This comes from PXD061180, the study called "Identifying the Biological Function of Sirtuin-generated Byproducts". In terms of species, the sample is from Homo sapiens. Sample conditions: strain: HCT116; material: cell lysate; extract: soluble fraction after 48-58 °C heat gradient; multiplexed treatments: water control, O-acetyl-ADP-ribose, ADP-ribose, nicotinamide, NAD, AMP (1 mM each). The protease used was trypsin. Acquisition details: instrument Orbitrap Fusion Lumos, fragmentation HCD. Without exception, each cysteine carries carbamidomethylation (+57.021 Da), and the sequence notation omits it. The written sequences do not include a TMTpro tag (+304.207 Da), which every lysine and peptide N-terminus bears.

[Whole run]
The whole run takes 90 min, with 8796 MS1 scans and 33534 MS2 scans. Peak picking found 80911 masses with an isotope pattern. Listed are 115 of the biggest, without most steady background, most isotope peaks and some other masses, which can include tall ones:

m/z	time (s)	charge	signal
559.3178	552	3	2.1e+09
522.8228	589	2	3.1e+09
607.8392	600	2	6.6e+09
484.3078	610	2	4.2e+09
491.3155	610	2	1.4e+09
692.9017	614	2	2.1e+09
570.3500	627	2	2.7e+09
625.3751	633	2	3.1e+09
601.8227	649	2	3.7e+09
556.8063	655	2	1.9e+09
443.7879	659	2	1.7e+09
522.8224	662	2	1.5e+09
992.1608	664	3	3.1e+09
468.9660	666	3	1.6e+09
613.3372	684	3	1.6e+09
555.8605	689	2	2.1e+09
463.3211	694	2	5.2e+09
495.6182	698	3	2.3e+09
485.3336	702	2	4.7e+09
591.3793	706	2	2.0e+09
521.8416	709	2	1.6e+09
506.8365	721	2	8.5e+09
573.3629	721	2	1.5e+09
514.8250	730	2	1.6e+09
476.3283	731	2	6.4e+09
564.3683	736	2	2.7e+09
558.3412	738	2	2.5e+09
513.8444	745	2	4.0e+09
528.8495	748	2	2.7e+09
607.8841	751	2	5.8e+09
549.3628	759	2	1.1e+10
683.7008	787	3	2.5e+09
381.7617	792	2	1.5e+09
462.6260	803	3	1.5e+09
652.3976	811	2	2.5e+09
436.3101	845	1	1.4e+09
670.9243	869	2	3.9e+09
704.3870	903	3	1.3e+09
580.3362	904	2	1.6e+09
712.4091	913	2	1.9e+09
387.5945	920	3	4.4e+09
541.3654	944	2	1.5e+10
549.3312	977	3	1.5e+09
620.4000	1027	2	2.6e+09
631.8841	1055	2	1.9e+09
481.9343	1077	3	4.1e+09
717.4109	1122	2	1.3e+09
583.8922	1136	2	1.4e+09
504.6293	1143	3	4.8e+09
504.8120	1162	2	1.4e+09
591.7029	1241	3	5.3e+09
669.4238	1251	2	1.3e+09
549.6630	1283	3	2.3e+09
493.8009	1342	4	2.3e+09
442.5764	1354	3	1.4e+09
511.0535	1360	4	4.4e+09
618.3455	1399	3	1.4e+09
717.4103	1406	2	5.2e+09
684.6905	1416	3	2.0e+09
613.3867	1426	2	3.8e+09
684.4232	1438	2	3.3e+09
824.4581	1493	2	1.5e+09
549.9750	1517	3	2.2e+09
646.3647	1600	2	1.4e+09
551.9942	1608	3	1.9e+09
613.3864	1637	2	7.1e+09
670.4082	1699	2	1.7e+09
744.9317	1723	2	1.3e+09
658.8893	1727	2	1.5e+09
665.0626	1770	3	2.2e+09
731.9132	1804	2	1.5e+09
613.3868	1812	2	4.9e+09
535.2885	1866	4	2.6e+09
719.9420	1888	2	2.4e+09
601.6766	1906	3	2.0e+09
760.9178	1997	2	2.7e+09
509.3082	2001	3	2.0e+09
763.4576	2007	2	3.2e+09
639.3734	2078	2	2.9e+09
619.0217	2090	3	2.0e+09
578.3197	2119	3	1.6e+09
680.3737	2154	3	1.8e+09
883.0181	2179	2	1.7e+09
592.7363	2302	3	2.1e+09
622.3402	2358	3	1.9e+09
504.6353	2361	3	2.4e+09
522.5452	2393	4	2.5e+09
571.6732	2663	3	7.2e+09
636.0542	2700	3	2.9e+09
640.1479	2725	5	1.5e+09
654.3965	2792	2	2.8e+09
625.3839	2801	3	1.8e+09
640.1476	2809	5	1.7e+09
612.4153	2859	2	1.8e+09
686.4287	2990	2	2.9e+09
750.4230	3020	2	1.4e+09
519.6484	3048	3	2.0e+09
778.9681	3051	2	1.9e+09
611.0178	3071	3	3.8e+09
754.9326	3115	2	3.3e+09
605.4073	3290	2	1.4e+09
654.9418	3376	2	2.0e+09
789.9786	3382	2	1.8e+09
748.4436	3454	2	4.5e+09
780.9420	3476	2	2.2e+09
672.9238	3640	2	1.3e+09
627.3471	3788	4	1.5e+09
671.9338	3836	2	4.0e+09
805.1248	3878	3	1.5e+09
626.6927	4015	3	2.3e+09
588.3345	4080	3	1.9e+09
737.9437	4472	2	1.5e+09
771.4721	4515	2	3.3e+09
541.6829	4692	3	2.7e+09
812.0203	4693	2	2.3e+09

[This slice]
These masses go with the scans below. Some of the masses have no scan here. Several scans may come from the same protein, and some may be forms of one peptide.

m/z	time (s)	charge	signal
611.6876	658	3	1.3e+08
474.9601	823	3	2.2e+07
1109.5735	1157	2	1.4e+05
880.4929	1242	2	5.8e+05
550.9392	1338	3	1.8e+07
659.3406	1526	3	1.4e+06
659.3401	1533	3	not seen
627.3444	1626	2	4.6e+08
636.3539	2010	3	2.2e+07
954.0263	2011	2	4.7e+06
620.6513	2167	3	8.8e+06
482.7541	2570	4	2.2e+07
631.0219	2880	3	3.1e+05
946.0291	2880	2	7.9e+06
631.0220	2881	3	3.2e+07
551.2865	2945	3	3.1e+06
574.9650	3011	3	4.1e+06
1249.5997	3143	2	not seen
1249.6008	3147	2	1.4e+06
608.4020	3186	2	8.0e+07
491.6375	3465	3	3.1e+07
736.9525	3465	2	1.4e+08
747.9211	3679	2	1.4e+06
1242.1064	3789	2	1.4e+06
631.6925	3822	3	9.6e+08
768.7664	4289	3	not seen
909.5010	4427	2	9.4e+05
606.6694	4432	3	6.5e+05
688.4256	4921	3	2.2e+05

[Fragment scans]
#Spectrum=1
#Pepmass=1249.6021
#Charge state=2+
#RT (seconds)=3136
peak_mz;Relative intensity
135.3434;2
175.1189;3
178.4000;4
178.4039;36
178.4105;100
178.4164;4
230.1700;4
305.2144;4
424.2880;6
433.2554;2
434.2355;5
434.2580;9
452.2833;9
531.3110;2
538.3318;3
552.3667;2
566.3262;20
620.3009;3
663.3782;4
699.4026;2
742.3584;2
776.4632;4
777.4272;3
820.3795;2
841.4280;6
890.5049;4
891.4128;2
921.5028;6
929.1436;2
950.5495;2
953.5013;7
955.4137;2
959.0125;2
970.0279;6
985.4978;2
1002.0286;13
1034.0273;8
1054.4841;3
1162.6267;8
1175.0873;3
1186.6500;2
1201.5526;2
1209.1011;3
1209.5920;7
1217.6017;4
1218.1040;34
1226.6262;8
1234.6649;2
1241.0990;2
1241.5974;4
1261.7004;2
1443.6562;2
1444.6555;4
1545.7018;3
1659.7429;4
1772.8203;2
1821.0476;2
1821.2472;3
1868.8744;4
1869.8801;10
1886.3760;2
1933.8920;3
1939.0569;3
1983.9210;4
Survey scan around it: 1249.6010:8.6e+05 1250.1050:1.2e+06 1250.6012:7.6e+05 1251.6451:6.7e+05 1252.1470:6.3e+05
Peak labels: y1+ (175.12) | tag ion (305.21) | a1+ (424.29) | y4+ (434.24) | b1+ (452.28) | a2+ (538.33) | b2+ (566.33) | b3+ (663.38) | b4+ (776.46) | y8-CH4SO+ (820.38) | b5+ (890.50) | y9-CH4SO+ (891.41) | y9+ (955.41) | y10-CH4SO+ (1054.48) | y11-CH4SO+ (1201.55) | precursor-CH4SO++ (1217.60) | y13-CH4SO+ (1443.66) | y17-CH4SO+ (1868.87)
Match: FNPLNTNQFYASSM[Oxidation]EGTTR (confidence 90%)
From: DNA damage-binding protein 2 (DDB2, Q92466)

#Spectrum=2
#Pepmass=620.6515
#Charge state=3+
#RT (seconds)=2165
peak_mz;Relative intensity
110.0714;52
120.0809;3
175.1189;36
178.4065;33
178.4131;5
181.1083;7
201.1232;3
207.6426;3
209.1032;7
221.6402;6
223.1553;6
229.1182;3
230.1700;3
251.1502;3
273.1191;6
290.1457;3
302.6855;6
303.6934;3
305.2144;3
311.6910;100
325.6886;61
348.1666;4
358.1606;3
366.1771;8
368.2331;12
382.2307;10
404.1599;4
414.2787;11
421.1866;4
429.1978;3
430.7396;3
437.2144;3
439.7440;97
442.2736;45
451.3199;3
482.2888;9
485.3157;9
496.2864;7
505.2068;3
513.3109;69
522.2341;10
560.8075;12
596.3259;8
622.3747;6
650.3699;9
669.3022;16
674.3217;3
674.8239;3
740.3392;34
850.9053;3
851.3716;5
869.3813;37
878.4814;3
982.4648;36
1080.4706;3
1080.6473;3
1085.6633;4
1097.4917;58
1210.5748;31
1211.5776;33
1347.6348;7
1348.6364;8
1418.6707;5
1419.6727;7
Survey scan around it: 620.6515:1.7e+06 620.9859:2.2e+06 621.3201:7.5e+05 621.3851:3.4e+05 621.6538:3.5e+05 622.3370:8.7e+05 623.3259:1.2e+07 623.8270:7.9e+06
Peak labels: imm(H) (110.07) | imm(F) (120.08) | y1+ (175.12) | int AH-CO (181.11) | int LD-CO (201.12) | int AH (209.10) | b1++ (221.64) | int HL-CO (223.16) | int LD (229.12) | int HL (251.15) | y2-NH3+ (273.12) | y2+ (290.15) | tag ion (305.21) | b3++ (325.69) | int DIE (358.16) | int HLD (366.18) | b4++ (382.23) | y3-NH3+ (404.16) | a1+ (414.28) | y3+ (421.19) | int DIEA (429.20) | b5-H2O++ (430.74) | int AHLD (437.21) | b5++ (439.74) | b1+ (442.27) | a2+ (485.32) | b6++ (496.29) | y4-NH3+ (505.21) | b2+ (513.31) | y4+ (522.23) | b7++ (560.81) | b8++ (596.33) | a3+ (622.37) | b3+ (650.37) | y5+ (669.30) | y11++ (674.32) | y11++ iso1 (674.82) | y6+ (740.34) | y7-H2O+ (851.37) | y7+ (869.38) | b5+ (878.48) | y8+ (982.46) | y9-NH3+ (1080.47) | y9+ (1097.49) | y10+ (1210.57) | y10+ iso1 (1211.58) | y11+ (1347.63) | y11+ iso1 (1348.64) | y12+ (1418.67) | y12+ iso1 (1419.67)
Match: HAHLDIEAFTMDR (confidence 99%)
From: Argininosuccinate synthase (ASS1, P00966)

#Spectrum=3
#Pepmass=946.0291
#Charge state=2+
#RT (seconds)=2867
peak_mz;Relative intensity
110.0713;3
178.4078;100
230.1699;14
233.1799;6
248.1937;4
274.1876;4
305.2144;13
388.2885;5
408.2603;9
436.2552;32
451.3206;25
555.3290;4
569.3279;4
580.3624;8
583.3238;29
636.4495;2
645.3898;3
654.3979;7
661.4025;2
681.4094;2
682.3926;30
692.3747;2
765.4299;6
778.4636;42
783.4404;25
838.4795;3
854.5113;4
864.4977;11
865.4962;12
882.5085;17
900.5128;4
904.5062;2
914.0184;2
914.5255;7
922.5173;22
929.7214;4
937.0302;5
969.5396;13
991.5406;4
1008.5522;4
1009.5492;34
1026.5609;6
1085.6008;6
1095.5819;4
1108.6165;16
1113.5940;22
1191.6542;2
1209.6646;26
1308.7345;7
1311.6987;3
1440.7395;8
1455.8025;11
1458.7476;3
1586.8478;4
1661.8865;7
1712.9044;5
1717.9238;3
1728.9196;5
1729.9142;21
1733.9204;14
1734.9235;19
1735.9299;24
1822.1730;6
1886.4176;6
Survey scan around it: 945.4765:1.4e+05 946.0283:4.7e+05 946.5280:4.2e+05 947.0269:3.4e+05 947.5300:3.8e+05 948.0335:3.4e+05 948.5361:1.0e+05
Peak labels: tag ion (305.21) | a1+ (408.26) | b1+ (436.26) | y1+ (451.32) | a2+ (555.33) | y2+ (580.36) | b2+ (583.32) | a3+ (654.40) | y3+ (681.41) | b3+ (682.39) | b4-H2O+ (765.43) | y4+ (778.46) | b4+ (783.44) | a5+ (854.51) | b5-H2O+ (864.50) | y5+ (865.50) | b5+ (882.51) | y6-H2O+ (904.51) | y6+ (922.52) | precursor-H2O++ (937.03) | b6+ (969.54) | y7-H2O+ (991.54) | b7-H2O+ (1008.55) | y7+ (1009.55) | b7+ (1026.56) | a8+ (1085.60) | b8-H2O+ (1095.58) | y8+ (1108.62) | b8+ (1113.59) | y9-H2O+ (1191.65) | y9+ (1209.66) | y10+ (1308.73) | b10+ (1311.70) | b11+ (1440.74) | y11+ (1455.80)
Match: MFVTVSGSPTEK (confidence 99%)
From: LRP chaperone MESD (MESD, Q14696)

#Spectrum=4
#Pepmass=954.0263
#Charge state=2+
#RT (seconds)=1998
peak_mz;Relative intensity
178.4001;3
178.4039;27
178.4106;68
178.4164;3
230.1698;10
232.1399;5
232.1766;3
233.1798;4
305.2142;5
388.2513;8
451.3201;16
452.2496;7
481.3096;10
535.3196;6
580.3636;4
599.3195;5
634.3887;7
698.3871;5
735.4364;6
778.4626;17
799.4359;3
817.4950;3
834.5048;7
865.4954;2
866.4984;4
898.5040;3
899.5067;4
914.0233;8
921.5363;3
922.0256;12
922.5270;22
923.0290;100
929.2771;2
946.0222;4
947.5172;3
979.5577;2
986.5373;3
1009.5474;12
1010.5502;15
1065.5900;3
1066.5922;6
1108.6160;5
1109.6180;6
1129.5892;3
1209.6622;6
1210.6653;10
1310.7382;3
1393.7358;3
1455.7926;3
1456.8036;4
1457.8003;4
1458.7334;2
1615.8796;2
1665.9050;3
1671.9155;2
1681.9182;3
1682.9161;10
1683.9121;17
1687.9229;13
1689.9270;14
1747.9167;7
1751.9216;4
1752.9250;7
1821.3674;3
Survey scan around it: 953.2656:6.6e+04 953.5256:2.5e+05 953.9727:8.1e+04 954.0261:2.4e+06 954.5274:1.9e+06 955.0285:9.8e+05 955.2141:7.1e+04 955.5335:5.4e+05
Compared with scan 3, this peptide measures about 15.99 Da heavier. Shared peaks include scan 3's y1+, y2+, y4+, y5+, y7+, y8+, y9+ and y11+. Moved by the same mass: that scan's b1+ to 452.25, b2+ to 599.32, b3+ to 698.39, b4+ to 799.44, b5+ to 898.50.
Peak labels: tag ion (305.21) | y1+ (451.32) | b1+ (452.25) | b2-CH4SO+ (535.32) | y2+ (580.36) | b2+ (599.32) | b3-CH4SO+ (634.39) | b3+ (698.39) | b4-CH4SO+ (735.44) | y4+ (778.46) | b4+ (799.44) | b5-CH4SO+ (834.50) | y5+ (865.50) | b5+ (898.50) | b6-CH4SO+ (921.54) | precursor-CH4SO++ (922.03) | precursor-CH4SO++ iso1 (922.53) | y7+ (1009.55) | y7+ iso1 (1010.55) | b8-CH4SO+ (1065.59) | y8+ (1108.62) | b8+ (1129.59) | y9+ (1209.66) | y11+ (1455.79) | y11+ iso1 (1456.80) | y11+ iso2 (1457.80)
Match: M[Oxidation]FVTVSGSPTEK (confidence 99%)
From: LRP chaperone MESD (MESD, Q14696)

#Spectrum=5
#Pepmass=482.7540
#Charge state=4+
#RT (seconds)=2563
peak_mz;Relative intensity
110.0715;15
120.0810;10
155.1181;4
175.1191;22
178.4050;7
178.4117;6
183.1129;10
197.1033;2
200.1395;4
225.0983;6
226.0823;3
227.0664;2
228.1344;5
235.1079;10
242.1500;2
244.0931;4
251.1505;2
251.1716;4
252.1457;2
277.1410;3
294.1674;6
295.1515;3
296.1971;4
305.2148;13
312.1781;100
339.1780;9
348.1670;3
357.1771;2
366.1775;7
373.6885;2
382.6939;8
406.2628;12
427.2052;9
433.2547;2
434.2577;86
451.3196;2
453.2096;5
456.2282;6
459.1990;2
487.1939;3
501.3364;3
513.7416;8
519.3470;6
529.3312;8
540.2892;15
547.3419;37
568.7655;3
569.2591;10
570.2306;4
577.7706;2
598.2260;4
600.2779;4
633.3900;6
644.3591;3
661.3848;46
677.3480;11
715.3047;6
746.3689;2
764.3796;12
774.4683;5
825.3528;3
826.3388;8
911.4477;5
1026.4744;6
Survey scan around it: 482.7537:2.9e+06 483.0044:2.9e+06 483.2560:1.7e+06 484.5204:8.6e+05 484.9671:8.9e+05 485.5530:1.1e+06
Peak labels: imm(H) (110.07) | imm(F) (120.08) | y1+ (175.12) | int SH-CO (197.10) | int LN-CO (200.14) | int SH (225.10) | int LN (228.13) | int FS (235.11) | int LQ (242.15) | int QD (244.09) | int HL (251.15) | y2-H2O+ (294.17) | y2-NH3+ (295.15) | tag ion (305.21) | y2+ (312.18) | y5++ (339.18) | int LQD (357.18) | int HLD (366.18) | y6-H2O++ (373.69) | y6++ (382.69) | a1+ (406.26) | y3+ (427.21) | b1+ (434.26) | int SHLD (453.21) | y7++ (456.23) | int DFSH (487.19) | y8++ (513.74) | a2+ (519.35) | b2-H2O+ (529.33) | y4+ (540.29) | b2+ (547.34) | y9-H2O++ (568.77) | y9-NH3++ (569.26) | y9++ (577.77) | a3+ (633.39) | b3-NH3+ (644.36) | b3+ (661.38) | y5+ (677.35) | y6-H2O+ (746.37) | y6+ (764.38) | b4+ (774.47) | y7+ (911.45) | y8+ (1026.47)
Match: ELNLQDFSHLDHR (confidence 99%)
From: F-actin-uncapping protein LRRC16A (CARMIL1, Q5VZK9)

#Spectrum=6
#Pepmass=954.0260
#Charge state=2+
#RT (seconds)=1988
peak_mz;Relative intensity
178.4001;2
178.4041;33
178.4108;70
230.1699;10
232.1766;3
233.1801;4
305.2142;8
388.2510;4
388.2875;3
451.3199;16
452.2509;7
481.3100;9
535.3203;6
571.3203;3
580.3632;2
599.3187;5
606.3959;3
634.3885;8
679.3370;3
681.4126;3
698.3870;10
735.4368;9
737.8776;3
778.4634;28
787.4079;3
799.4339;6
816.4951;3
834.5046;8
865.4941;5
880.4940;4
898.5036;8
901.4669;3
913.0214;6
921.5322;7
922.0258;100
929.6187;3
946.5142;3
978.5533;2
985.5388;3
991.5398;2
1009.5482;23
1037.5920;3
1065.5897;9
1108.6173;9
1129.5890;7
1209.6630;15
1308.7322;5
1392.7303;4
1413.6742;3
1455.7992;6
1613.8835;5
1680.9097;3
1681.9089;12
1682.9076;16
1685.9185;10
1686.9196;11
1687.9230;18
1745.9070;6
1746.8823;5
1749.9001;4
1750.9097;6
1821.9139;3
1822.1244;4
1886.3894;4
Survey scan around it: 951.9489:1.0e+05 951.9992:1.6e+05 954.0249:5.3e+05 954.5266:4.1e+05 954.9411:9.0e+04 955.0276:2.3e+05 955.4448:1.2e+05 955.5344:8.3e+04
Same precursor as scan 4 and at about the same time. Shared peaks include scan 4's y1+, y2+, y4+, y5+, y7+, y8+, y9+ and y11+.
Peak labels: tag ion (305.21) | y1+ (451.32) | b1+ (452.25) | b2-CH4SO+ (535.32) | a2+ (571.32) | y2+ (580.36) | b2+ (599.32) | b3-CH4SO+ (634.39) | y3+ (681.41) | b3+ (698.39) | b4-CH4SO+ (735.44) | y4+ (778.46) | b4+ (799.43) | b5-CH4SO+ (834.50) | y5+ (865.49) | b5-H2O+ (880.49) | b5+ (898.50) | b6-CH4SO+ (921.53) | precursor-CH4SO++ (922.03) | b7-CH4SO+ (978.55) | b6+ (985.54) | y7-H2O+ (991.54) | y7+ (1009.55) | b8-CH4SO+ (1065.59) | y8+ (1108.62) | b8+ (1129.59) | y9+ (1209.66) | y10+ (1308.73) | b11-CH4SO+ (1392.73) | y11+ (1455.80)
Match: M[Oxidation]FVTVSGSPTEK (confidence 99%)
From: LRP chaperone MESD (MESD, Q14696)

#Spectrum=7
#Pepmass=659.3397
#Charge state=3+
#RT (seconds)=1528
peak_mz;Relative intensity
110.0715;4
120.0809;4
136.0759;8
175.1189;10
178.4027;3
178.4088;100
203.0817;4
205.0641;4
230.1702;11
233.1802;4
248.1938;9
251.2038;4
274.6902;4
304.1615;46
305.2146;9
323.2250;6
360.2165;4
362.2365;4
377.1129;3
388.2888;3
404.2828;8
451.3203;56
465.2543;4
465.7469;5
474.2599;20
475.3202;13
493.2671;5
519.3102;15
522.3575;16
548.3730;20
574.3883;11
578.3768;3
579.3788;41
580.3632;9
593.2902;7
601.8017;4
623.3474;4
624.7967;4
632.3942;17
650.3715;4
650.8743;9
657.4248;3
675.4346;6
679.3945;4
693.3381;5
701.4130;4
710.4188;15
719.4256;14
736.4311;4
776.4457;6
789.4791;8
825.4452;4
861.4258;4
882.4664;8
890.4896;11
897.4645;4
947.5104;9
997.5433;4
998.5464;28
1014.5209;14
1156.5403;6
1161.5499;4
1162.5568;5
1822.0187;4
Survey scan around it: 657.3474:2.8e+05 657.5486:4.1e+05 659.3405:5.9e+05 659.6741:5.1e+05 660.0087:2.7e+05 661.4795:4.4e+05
Peak labels: tag ion (305.21) | int GM[Oxidation]GD (377.11) | b1+ (404.28) | y1+ (451.32) | b2+ (519.31) | y2+ (522.36) | y3+ (579.38) | b3+ (632.39) | b4-H2O+ (701.41) | y4+ (710.42) | b4+ (719.43) | b5+ (776.45) | y5+ (825.45) | y6+ (882.47) | b6+ (890.49) | b7+ (947.51)
Match: VDISGNGM[Oxidation]GDMGAK (confidence 99%)
From: F-actin-uncapping protein LRRC16A (CARMIL1, Q5VZK9)

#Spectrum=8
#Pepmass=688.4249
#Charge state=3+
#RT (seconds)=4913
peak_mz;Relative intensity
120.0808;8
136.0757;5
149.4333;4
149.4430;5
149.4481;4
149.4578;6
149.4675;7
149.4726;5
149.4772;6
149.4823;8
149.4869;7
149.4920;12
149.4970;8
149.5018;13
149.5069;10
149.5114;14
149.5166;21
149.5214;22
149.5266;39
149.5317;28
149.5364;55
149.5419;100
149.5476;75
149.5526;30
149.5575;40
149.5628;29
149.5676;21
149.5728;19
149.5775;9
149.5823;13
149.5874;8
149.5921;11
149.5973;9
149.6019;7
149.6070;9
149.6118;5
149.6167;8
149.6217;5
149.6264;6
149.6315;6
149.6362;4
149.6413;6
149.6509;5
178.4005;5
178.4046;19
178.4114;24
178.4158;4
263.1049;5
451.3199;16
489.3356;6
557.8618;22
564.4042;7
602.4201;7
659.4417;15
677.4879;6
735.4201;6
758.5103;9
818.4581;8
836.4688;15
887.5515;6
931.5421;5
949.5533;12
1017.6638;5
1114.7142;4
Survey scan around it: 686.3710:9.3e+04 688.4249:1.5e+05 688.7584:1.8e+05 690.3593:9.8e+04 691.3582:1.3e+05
Peak labels: y1+ (451.32) | y8++ (557.86) | y2+ (564.40) | y3+ (677.49) | b4+ (735.42) | b5-H2O+ (818.46) | b5+ (836.47) | b6-H2O+ (931.54) | b6+ (949.55) | y7+ (1017.66) | y8+ (1114.71)
Match: TSLETLPPGSVLLK (confidence 90%)
From: RNA polymerase II elongation factor ELL2 (ELL2, O00472)

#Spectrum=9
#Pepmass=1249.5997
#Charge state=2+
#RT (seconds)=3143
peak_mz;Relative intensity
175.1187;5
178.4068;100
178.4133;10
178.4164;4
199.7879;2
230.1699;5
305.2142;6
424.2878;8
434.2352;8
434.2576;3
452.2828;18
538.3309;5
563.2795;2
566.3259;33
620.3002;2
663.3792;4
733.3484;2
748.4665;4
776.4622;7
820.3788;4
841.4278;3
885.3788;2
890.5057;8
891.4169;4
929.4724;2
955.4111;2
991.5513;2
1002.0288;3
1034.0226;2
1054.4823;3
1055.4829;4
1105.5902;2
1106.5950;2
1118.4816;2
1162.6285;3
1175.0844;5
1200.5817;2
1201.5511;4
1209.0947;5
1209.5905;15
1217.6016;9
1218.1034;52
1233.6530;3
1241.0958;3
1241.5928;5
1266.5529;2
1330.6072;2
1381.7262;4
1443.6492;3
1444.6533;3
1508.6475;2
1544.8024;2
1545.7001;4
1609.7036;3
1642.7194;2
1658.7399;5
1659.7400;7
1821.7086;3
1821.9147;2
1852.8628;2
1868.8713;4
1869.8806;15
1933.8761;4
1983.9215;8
Same precursor as scan 1 and at about the same time. Recurring here: that scan's b1+, b2+, b3+, b4+, b5+, y1+, y4+ and y9+.
Peak labels: y1+ (175.12) | tag ion (305.21) | a1+ (424.29) | y4+ (434.24) | b1+ (452.28) | a2+ (538.33) | y5+ (563.28) | b2+ (566.33) | b3+ (663.38) | y7-CH4SO+ (733.35) | a4+ (748.47) | b4+ (776.46) | y8-CH4SO+ (820.38) | b5+ (890.51) | y9-CH4SO+ (891.42) | y9+ (955.41) | b6+ (991.55) | y10-CH4SO+ (1054.48) | b7+ (1105.59) | b7+ iso1 (1106.60) | y10+ (1118.48) | y11-CH4SO+ (1201.55) | precursor-CH4SO++ (1217.60) | b8+ (1233.65) | precursor-NH3++ (1241.10) | precursor-NH3++ iso1 (1241.59) | y13-CH4SO+ (1443.65) | y13-CH4SO+ iso1 (1444.65) | y15-CH4SO+ (1658.74) | y15-CH4SO+ iso1 (1659.74) | y17-CH4SO+ (1868.87)
Match: FNPLNTNQFYASSM[Oxidation]EGTTR (confidence 99%)
From: DNA damage-binding protein 2 (DDB2, Q92466)

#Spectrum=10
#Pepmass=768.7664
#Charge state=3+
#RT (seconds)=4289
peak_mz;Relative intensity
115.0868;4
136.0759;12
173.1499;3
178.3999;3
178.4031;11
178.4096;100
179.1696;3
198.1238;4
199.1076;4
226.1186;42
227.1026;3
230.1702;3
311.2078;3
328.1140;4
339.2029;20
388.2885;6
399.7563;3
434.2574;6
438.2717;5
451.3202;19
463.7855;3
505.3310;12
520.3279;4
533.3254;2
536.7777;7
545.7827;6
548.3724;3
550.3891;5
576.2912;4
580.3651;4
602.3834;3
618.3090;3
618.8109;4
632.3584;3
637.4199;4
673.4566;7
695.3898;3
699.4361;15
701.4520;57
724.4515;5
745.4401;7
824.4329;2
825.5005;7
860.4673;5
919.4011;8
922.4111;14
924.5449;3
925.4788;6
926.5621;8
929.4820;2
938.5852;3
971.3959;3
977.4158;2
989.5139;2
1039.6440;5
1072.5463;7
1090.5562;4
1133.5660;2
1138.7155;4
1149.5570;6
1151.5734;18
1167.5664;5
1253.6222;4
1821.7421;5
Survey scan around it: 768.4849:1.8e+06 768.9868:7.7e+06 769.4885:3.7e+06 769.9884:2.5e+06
Peak labels: imm(Y) (136.08) | b1+ (434.26) | y1+ (451.32) | y2+ (550.39) | b3+ (632.36) | y3+ (637.42) | y4+ (724.45) | b4+ (745.44) | y5+ (825.50) | b5+ (860.47) | y6+ (938.59) | b6+ (989.51) | b7-H2O+ (1072.55) | b7+ (1090.56) | b8+ (1253.62)
Match: EPTIDETYILTSSVK (confidence 99%)
From: Midasin (MDN1, Q9NU22)

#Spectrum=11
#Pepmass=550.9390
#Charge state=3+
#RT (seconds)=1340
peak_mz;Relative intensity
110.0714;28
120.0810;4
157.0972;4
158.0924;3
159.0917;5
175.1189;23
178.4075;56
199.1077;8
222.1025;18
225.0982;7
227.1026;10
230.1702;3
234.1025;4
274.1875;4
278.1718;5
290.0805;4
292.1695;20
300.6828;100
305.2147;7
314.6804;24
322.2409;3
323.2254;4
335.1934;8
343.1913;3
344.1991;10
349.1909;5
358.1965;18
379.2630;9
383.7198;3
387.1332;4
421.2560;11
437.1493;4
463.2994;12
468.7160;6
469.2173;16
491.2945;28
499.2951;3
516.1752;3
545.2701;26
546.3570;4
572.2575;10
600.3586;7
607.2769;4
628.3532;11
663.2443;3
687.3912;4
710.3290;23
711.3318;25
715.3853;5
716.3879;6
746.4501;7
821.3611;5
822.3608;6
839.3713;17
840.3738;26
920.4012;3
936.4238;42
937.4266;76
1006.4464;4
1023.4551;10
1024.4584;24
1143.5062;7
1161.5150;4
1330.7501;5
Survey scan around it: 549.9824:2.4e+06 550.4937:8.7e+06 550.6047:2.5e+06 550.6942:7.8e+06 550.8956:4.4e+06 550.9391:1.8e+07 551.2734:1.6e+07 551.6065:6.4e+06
Peak labels: imm(H) (110.07) | imm(F) (120.08) | y1-NH3+ (158.09) | imm(W) (159.09) | y1+ (175.12) | int PE-CO (199.11) | int HS (225.10) | int PE (227.10) | y2+ (274.19) | int EC (290.08) | tag ion (305.21) | b2++ (314.68) | b3-H2O++ (349.19) | b3++ (358.20) | int PEC (387.13) | y3+ (421.26) | int CEF (437.15) | a1+ (463.30) | y7++ (468.72) | b1+ (491.29) | int PECE (516.18) | a2+ (600.36) | b2+ (628.35) | int PECEF (663.24) | a3+ (687.39) | y5+ (710.33) | b3+ (715.39) | y6-H2O+ (821.36) | y6+ (839.37) | y7+ (936.42) | y8+ (1023.46)
Match: WHSPECEFVR (confidence 99%)
From: Argininosuccinate synthase (ASS1, P00966)

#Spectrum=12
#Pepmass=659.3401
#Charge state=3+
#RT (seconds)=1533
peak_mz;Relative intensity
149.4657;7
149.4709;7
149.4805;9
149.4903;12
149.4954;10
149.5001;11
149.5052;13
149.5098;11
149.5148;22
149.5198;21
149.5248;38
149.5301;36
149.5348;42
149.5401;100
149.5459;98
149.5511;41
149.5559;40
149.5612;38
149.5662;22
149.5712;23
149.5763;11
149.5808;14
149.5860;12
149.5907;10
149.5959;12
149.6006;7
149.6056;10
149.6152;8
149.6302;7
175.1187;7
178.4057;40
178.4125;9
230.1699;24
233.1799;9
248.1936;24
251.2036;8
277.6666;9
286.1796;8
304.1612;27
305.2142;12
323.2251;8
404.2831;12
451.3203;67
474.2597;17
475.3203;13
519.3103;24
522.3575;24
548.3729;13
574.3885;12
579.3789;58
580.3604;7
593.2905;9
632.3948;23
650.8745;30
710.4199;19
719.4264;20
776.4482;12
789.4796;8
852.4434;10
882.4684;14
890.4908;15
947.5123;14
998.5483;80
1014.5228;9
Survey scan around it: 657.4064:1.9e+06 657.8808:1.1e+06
The same precursor as scan 7 and at about the same time. Shared peaks include that scan's b5+, b6+, b7+, y1+, y2+, y3+, y4+ and y6+.
Peak labels: tag ion (305.21) | b1+ (404.28) | y1+ (451.32) | b2+ (519.31) | y2+ (522.36) | y3+ (579.38) | b3+ (632.39) | y4+ (710.42) | b4+ (719.43) | b5+ (776.45) | y6+ (882.47) | b6+ (890.49) | b7+ (947.51)
Match: VDISGNGM[Oxidation]GDMGAK (confidence 99%)
From: F-actin-uncapping protein LRRC16A (CARMIL1, Q5VZK9)

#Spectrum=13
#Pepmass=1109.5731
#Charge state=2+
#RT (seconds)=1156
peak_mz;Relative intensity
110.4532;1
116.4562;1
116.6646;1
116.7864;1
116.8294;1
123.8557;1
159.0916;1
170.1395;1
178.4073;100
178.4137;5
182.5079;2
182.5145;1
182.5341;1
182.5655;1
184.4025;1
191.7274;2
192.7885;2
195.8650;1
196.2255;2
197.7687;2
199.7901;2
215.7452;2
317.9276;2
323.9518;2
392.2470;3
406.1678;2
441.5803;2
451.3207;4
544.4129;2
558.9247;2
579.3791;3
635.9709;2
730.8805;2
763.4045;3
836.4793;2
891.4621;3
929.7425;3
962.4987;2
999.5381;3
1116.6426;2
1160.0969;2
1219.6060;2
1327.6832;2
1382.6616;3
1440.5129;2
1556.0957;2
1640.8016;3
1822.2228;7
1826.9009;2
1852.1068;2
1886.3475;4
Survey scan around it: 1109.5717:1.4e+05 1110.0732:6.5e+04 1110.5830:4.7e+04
Peak labels: imm(W) (159.09) | b1+ (392.25) | y1+ (451.32) | y2+ (579.38) | b4+ (763.40) | y4+ (836.48) | b5+ (891.46) | b6+ (962.50) | y5+ (999.54) | b8+ (1219.61) | y8+ (1327.68) | b9+ (1382.66) | y11+ (1640.80) | y12+ (1826.90)
Match: SWGQQAQEYQEQK (confidence 99%)
From: F-actin-uncapping protein LRRC16A (CARMIL1, Q5VZK9)

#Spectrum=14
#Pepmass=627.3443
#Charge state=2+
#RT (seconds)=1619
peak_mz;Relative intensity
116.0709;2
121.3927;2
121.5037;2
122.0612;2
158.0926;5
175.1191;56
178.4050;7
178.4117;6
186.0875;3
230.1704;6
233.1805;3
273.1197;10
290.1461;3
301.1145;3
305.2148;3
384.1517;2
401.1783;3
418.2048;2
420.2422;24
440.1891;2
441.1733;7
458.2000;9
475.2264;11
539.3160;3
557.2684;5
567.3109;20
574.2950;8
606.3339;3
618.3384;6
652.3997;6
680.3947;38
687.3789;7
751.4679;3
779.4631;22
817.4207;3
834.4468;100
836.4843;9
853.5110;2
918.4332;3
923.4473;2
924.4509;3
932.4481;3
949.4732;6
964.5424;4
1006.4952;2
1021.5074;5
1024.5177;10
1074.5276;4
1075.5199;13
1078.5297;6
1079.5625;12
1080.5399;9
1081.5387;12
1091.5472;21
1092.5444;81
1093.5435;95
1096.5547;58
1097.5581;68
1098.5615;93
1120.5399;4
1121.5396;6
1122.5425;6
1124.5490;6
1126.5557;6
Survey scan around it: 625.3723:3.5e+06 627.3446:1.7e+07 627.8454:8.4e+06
Peak labels: y1-NH3+ (158.09) | y1+ (175.12) | y2-NH3+ (273.12) | y2+ (290.15) | int GQD (301.11) | tag ion (305.21) | y3-NH3+ (401.18) | y3+ (418.20) | b1+ (420.24) | y4-NH3+ (458.20) | y4+ (475.23) | a2+ (539.32) | y5-NH3+ (557.27) | b2+ (567.31) | y5+ (574.30) | precursor-H2O++ (618.34) | a3+ (652.40) | b3+ (680.39) | y6+ (687.38) | a4+ (751.47) | b4+ (779.46) | y7-NH3+ (817.42) | y7+ (834.45) | b5+ (836.48) | b6+ (964.54) | b7+ (1079.56)
Match: DFLVGQDR (confidence 99%)
From: LRP chaperone MESD (MESD, Q14696)

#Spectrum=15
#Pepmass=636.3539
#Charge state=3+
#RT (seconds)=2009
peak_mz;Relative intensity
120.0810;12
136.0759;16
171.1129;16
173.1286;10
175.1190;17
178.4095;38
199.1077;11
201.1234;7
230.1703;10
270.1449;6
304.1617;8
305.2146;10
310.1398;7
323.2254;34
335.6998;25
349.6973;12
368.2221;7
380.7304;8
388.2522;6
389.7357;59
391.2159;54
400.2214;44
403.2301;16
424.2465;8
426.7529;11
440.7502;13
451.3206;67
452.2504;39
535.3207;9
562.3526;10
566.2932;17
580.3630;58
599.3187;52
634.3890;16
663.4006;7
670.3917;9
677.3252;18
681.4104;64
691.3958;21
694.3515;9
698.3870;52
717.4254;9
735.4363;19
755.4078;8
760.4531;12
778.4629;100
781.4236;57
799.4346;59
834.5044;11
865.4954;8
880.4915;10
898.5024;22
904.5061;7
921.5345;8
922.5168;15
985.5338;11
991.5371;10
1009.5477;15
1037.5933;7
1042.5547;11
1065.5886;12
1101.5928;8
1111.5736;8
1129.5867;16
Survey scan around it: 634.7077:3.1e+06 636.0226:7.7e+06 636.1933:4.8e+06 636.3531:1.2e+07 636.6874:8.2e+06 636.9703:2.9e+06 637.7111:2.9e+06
The same neutral mass as scan 4, at another charge and at about the same time. Recurring here: that scan's b4+, b5+, b8+, y1+, y2+, y4+, y5+ and y7+.
Peak labels: imm(F) (120.08) | int PT-CO (171.11) | int VT-CO (173.13) | int PT (199.11) | int VT (201.12) | tag ion (305.21) | y4-H2O++ (380.73) | y4++ (389.74) | y1+ (451.32) | b1+ (452.25) | b2-CH4SO+ (535.32) | y2-H2O+ (562.35) | y2+ (580.36) | b2+ (599.32) | b3-CH4SO+ (634.39) | y3-H2O+ (663.40) | a3+ (670.39) | y3+ (681.41) | b3+ (698.39) | b4-CH4SO+ (735.44) | y4-H2O+ (760.45) | y4+ (778.46) | b4-H2O+ (781.42) | b4+ (799.43) | b5-CH4SO+ (834.50) | y5+ (865.50) | b5-H2O+ (880.49) | b5+ (898.50) | y6-H2O+ (904.51) | b6-CH4SO+ (921.53) | y6+ (922.52) | b6+ (985.53) | y7-H2O+ (991.54) | y7+ (1009.55) | b7+ (1042.55) | b8-CH4SO+ (1065.59) | a8+ (1101.59) | b8-H2O+ (1111.57) | b8+ (1129.59)
Match: M[Oxidation]FVTVSGSPTEK (confidence 99%)
From: LRP chaperone MESD (MESD, Q14696)

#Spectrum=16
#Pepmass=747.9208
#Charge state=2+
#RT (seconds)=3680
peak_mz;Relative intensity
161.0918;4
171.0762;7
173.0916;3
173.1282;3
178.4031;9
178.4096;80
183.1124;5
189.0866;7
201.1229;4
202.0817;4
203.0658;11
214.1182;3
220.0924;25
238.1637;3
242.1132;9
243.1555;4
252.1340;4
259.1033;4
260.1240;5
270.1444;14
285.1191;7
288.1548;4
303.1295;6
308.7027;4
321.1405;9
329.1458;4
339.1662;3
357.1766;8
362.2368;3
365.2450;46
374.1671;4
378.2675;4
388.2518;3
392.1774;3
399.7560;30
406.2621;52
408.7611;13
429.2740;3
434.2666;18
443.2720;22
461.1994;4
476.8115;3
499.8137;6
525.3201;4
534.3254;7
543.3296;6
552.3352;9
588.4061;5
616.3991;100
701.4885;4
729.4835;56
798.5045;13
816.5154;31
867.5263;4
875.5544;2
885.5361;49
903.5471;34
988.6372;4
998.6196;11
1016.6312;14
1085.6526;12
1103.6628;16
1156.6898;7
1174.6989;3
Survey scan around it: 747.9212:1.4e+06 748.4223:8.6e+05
Peak labels: int TS-CO (161.09) | int TS-H2O (171.08) | int AT (173.09) | int LS-CO (173.13) | int LS-H2O (183.11) | int TS (189.09) | int LS (201.12) | y2-H2O+ (202.08) | y2-NH3+ (203.07) | y2+ (220.09) | int SAT-H2O (242.11) | int SAT (260.12) | int LSS-H2O (270.14) | int LSS (288.15) | y3-H2O+ (303.13) | y3+ (321.14) | y4-H2O+ (374.17) | a1+ (378.27) | y4+ (392.18) | b1+ (406.26) | y5-H2O+ (461.20) | a3+ (588.41) | b3+ (616.40) | a4+ (701.49) | b4+ (729.48) | b5-H2O+ (798.50) | b5+ (816.52) | a6+ (875.55) | b6-H2O+ (885.54) | b6+ (903.55) | a7+ (988.64) | b7-H2O+ (998.62) | b7+ (1016.63) | b8-H2O+ (1085.65) | b8+ (1103.66) | b9-H2O+ (1156.69) | b9+ (1174.70)
Match: TPLLSSLSATSN (confidence 99%)
From: Epidermal growth factor receptor (EGFR, P00533)

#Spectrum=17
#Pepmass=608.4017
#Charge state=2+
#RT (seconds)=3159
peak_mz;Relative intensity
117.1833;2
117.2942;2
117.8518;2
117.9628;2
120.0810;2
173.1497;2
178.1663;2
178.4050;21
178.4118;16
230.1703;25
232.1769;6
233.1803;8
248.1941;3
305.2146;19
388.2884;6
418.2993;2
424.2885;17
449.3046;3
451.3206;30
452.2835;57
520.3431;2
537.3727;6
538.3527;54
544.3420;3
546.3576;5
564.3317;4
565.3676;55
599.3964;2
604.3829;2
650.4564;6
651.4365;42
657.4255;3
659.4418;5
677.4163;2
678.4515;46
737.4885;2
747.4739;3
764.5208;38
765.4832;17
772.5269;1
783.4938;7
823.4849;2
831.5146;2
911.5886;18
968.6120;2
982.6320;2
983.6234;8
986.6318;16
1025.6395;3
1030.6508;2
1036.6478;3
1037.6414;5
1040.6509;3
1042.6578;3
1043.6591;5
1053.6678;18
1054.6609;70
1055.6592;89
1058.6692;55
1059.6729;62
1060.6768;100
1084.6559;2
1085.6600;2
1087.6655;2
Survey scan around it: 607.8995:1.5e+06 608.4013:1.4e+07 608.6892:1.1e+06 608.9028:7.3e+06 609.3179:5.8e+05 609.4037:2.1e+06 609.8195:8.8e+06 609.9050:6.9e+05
Peak labels: nothing assigned
Match: unknown

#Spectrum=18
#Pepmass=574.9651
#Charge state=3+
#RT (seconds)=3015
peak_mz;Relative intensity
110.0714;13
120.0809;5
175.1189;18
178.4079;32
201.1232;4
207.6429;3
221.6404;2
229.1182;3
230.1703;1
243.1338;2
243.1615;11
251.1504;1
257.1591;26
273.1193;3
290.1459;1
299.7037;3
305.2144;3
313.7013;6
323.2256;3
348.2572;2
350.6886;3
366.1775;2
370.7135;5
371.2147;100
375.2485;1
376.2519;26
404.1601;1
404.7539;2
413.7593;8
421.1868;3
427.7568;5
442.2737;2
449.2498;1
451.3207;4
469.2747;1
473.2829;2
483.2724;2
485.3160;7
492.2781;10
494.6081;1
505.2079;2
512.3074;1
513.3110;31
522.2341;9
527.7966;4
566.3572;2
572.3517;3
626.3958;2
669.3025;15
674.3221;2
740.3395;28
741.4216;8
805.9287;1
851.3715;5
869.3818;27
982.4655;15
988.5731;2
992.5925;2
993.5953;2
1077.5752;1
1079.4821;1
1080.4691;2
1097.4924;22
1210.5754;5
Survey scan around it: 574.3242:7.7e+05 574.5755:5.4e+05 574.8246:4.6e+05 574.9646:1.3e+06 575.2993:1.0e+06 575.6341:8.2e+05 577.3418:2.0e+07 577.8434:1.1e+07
Against scan 2, the neutral mass is about 137.06 Da lighter. Shared peaks include scan 2's y4+, y5+, y6+, y7+, y8+, y9+, y10+ and y11++. Moved by the same mass, divided by the ion's charge: scan 2's b2+ to 376.25 (b1+ here), b3+ to 513.31 (b2+ here), b3++ to 257.16 (b2++ here), b4++ to 313.70 (b3++ here), b5+ to 741.42 (b4+ here).
Peak labels: imm(H) (110.07) | imm(F) (120.08) | y1+ (175.12) | int LD-CO (201.12) | int LD (229.12) | int IE (243.13) | int HL (251.15) | b2++ (257.16) | y2-NH3+ (273.12) | y2+ (290.15) | tag ion (305.21) | b3++ (313.70) | a1+ (348.26) | int HLD (366.18) | b4++ (371.21) | b1+ (376.25) | y3-NH3+ (404.16) | y3+ (421.19) | b5++ (427.76) | b6-H2O++ (483.27) | a2+ (485.32) | b6++ (492.28) | y4-NH3+ (505.21) | b2+ (513.31) | y4+ (522.23) | b7++ (527.80) | b3+ (626.40) | y5+ (669.30) | y11++ (674.32) | y6+ (740.34) | b4+ (741.42) | y7-H2O+ (851.37) | y7+ (869.38) | y8+ (982.47) | y9-H2O+ (1079.48) | y9-NH3+ (1080.47) | y9+ (1097.49) | y10+ (1210.58)
Match: AHLDIEAFTMDR (confidence 99%)
From: Argininosuccinate synthase (ASS1, P00966)

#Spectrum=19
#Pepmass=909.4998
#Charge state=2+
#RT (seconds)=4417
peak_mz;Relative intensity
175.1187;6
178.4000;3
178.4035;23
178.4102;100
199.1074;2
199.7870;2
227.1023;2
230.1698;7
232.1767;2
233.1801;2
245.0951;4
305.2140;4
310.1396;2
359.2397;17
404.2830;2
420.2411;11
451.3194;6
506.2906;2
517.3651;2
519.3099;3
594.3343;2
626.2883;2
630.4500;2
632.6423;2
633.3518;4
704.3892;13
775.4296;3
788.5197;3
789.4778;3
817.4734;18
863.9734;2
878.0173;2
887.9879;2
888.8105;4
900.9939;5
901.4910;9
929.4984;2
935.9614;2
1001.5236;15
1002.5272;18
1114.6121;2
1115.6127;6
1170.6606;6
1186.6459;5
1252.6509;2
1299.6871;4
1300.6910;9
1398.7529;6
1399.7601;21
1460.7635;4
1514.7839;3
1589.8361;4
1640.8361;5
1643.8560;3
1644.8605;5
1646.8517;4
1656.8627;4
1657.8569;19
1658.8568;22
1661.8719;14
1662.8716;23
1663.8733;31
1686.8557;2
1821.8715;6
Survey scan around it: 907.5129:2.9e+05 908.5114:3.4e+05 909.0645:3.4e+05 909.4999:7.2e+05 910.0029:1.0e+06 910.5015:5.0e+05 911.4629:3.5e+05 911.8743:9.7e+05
Peak labels: y1+ (175.12) | tag ion (305.21) | y3+ (359.24) | b1+ (420.24) | b2+ (519.31) | b3+ (633.35) | b4+ (704.39) | y7+ (775.43) | a5+ (789.48) | b5+ (817.47) | precursor-NH3++ (900.99) | precursor-NH3++ iso1 (901.49) | y9+ (1001.52) | y9+ iso1 (1002.53) | y10+ (1114.61) | y12+ (1299.69) | y13+ (1398.75)
Match: DVNALPETLSDALR (confidence 99%)
From: Midasin (MDN1, Q9NU22)

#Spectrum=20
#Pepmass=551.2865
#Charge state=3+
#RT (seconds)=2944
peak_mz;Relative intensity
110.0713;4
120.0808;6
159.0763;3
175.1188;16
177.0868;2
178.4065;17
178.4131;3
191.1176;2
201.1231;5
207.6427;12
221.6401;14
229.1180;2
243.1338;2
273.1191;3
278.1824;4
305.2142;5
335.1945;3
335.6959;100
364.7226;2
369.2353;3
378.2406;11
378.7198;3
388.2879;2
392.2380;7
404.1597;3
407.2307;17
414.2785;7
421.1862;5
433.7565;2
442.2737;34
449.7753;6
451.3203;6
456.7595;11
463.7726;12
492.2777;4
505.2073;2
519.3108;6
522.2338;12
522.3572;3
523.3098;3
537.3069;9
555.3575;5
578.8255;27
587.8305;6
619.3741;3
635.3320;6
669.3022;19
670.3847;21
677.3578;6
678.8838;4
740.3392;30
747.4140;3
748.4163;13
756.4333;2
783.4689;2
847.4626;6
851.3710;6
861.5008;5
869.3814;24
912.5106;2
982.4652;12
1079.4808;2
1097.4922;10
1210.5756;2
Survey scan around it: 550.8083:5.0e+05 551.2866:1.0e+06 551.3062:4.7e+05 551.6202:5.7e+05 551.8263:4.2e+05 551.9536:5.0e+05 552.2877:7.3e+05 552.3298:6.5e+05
Relative to scan 18, this peptide measures about 71.04 Da lighter. Shared peaks include scan 18's y3+, y4+, y5+, y6+, y7+, y8+, y9+ and y10+. Shifted by that mass, divided by the ion's charge: that scan's b2+ to 442.27 (b1+ here), b2++ to 221.64 (b1++ here), b3+ to 555.36 (b2+ here), b3++ to 278.18 (b2++ here), b4+ to 670.38 (b3+ here).
Peak labels: imm(H) (110.07) | imm(F) (120.08) | y1+ (175.12) | int LD-CO (201.12) | b1++ (221.64) | int LD (229.12) | int IE (243.13) | y2-NH3+ (273.12) | b2++ (278.18) | tag ion (305.21) | b3++ (335.70) | b4++ (392.24) | y3-NH3+ (404.16) | a1+ (414.28) | y3+ (421.19) | b1+ (442.27) | b5++ (456.76) | b6++ (492.28) | y4-NH3+ (505.21) | y4+ (522.23) | b2+ (555.36) | y5+ (669.30) | b3+ (670.38) | y6+ (740.34) | b4+ (783.47) | y7-H2O+ (851.37) | y7+ (869.38) | b5+ (912.51) | y8+ (982.47) | y9-H2O+ (1079.48) | y9+ (1097.49) | y10+ (1210.58)
Match: HLDIEAFTMDR (confidence 99%)
From: Argininosuccinate synthase (ASS1, P00966)

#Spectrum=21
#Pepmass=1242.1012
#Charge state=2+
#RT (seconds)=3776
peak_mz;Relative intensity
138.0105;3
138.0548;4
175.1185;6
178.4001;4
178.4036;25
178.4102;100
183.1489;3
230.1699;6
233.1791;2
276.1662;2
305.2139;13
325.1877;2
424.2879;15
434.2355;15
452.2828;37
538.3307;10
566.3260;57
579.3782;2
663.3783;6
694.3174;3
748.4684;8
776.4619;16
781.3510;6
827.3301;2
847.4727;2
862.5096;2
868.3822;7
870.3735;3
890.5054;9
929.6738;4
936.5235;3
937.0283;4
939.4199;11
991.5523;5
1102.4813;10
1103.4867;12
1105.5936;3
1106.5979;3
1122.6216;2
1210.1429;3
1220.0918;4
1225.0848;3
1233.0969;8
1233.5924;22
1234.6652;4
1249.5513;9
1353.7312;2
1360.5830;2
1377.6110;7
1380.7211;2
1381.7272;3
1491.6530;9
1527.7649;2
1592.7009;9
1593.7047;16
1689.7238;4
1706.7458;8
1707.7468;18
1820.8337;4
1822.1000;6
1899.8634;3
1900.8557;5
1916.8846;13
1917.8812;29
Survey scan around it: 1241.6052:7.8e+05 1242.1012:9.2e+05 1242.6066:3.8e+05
Peak labels: y1+ (175.12) | y2+ (276.17) | tag ion (305.21) | int NPL (325.19) | a1+ (424.29) | y4+ (434.24) | b1+ (452.28) | a2+ (538.33) | b2+ (566.33) | b3+ (663.38) | y6+ (694.32) | a4+ (748.47) | b4+ (776.46) | y7+ (781.35) | a5+ (862.51) | y8+ (868.38) | b5+ (890.51) | y9+ (939.42) | b6+ (991.55) | y10+ (1102.48) | y10+ iso1 (1103.49) | b7+ (1105.59) | b7+ iso1 (1106.60) | precursor-NH3++ (1233.10) | precursor-NH3++ iso1 (1233.59) | y11+ (1249.55) | y12-NH3+ (1360.58) | y12+ (1377.61) | b9+ (1380.72) | b9+ iso1 (1381.73) | y13+ (1491.65) | y14+ (1592.70) | y14+ iso1 (1593.70) | y15-NH3+ (1689.72) | y15+ (1706.75) | y15+ iso1 (1707.75) | y17-NH3+ (1899.86) | y17-NH3+ iso1 (1900.86) | y17+ (1916.88) | y17+ iso1 (1917.88)
Match: FNPLNTNQFYASSMEGTTR picked at isotope +1 (confidence 99%)
From: DNA damage-binding protein 2 (DDB2, Q92466)

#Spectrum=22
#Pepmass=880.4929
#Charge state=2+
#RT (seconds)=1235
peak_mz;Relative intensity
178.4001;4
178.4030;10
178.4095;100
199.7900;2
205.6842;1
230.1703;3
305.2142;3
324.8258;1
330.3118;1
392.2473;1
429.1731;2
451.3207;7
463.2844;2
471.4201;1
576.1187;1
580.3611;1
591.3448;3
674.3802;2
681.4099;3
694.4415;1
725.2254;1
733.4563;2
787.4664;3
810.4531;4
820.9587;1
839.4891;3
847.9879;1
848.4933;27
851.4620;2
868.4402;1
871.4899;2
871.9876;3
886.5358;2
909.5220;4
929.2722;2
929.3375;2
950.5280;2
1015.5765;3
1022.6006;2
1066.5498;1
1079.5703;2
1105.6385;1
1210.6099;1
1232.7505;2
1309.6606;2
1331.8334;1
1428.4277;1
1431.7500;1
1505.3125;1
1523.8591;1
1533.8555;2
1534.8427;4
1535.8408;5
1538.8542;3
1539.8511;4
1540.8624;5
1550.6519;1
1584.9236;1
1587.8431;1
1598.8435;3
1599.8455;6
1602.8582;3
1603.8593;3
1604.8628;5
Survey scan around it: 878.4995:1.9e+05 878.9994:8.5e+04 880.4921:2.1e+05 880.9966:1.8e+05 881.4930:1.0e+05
Peak labels: tag ion (305.21) | b1+ (392.25) | y1+ (451.32) | b2+ (463.28) | y2+ (580.36) | b3+ (591.34) | b4-CH4SO+ (674.38) | y3+ (681.41) | b5-CH4SO+ (787.47) | y4+ (810.45) | precursor-CH4SO++ (848.49) | b5+ (851.46) | precursor-H2O++ (871.49) | precursor-NH3++ (871.99) | b6-CH4SO+ (886.54) | y5+ (909.52) | b6+ (950.53) | b7-CH4SO+ (1015.58) | y6+ (1022.60) | b7+ (1079.57) | y7-CH4SO+ (1105.64) | b9+ (1309.66)
Match: SAQM[Oxidation]IVETEK (confidence 90%)
From: F-actin-uncapping protein LRRC16A (CARMIL1, Q5VZK9)

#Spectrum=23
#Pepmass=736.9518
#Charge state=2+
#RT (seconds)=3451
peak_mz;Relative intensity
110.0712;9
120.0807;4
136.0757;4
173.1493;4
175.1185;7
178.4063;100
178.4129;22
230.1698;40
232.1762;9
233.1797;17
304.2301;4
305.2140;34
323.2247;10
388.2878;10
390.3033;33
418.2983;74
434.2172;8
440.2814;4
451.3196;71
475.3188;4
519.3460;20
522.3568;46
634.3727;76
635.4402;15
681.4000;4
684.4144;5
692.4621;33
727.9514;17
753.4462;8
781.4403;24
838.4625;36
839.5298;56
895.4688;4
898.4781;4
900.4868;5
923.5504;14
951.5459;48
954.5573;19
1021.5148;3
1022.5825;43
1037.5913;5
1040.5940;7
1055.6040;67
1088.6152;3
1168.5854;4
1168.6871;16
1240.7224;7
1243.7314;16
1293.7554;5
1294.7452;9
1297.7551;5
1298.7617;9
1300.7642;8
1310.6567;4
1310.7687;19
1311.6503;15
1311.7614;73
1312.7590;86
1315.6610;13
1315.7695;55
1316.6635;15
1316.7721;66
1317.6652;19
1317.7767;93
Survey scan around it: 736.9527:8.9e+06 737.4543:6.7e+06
Peak labels: imm(F) (120.08) | tag ion (305.21) | a1+ (390.30) | b1+ (418.30) | y1+ (451.32) | b2+ (519.35) | y2+ (522.36) | b3+ (634.37) | y3+ (635.44) | y4+ (692.46) | precursor-H2O++ (727.95) | a4+ (753.45) | b4+ (781.44) | b5+ (838.46) | y5+ (839.53) | a6+ (923.55) | b6+ (951.55) | y6+ (954.56) | b7+ (1022.58) | y7-H2O+ (1037.59) | y7+ (1055.60)
Match: ITDFGLAK (confidence 99%)
From: Epidermal growth factor receptor (EGFR, P00533)

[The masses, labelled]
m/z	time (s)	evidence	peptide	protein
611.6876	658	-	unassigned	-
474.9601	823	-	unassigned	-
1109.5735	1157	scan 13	SWGQQAQEYQEQK	CARMIL1
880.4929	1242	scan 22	SAQM[Oxidation]IVETEK	CARMIL1
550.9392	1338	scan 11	WHSPECEFVR	ASS1
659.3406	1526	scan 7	VDISGNGM[Oxidation]GDMGAK	CARMIL1
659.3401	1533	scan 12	VDISGNGM[Oxidation]GDMGAK	CARMIL1
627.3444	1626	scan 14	DFLVGQDR	MESD
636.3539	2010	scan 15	M[Oxidation]FVTVSGSPTEK	MESD
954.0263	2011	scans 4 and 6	M[Oxidation]FVTVSGSPTEK	MESD
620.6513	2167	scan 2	HAHLDIEAFTMDR	ASS1
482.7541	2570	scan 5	ELNLQDFSHLDHR	CARMIL1
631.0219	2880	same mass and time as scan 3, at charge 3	MFVTVSGSPTEK	MESD
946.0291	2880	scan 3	MFVTVSGSPTEK	MESD
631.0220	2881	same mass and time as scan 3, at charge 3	MFVTVSGSPTEK	MESD
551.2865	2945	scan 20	HLDIEAFTMDR	ASS1
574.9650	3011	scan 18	AHLDIEAFTMDR	ASS1
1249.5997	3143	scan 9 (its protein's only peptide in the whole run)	FNPLNTNQFYASSM[Oxidation]EGTTR	DDB2 (rests on one peptide)
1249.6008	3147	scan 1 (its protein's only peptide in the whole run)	FNPLNTNQFYASSM[Oxidation]EGTTR	DDB2 (rests on one peptide)
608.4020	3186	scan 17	unassigned	-
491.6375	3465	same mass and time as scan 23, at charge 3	ITDFGLAK	EGFR
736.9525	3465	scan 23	ITDFGLAK	EGFR
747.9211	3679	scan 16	TPLLSSLSATSN	EGFR
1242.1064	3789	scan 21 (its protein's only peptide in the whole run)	FNPLNTNQFYASSMEGTTR picked at isotope +1	DDB2 (rests on one peptide)
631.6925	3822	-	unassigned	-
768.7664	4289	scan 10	EPTIDETYILTSSVK	MDN1
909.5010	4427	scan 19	DVNALPETLSDALR	MDN1
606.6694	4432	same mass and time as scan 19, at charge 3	DVNALPETLSDALR	MDN1
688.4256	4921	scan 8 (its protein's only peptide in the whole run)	TSLETLPPGSVLLK	ELL2 (rests on one peptide)

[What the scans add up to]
- Scans 2, 11, 18 and 20: 4 peptides of Argininosuccinate synthase (ASS1, P00966). These scans cover residues 292-304 and 326-335 of its 412 residues.
- Scans 3, 4, 6, 14 and 15: 2 peptides of LRP chaperone MESD (MESD, Q14696). These scans cover residues 116-127 and 172-179 of its 234 residues.
- Scans 5, 7, 12, 13 and 22: 4 peptides of F-actin-uncapping protein LRRC16A (CARMIL1, Q5VZK9). These scans cover residues 81-90, 193-205, 576-589 and 1331-1343 of its 1371 residues.
- Scans 10 and 19: 2 peptides of Midasin (MDN1, Q9NU22). These scans cover residues 1049-1063 and 5571-5584 of its 5596 residues.
- Scans 16 and 23: 2 peptides of Epidermal growth factor receptor (EGFR, P00533). These scans cover residues 853-860 and 1032-1043 of its 1210 residues.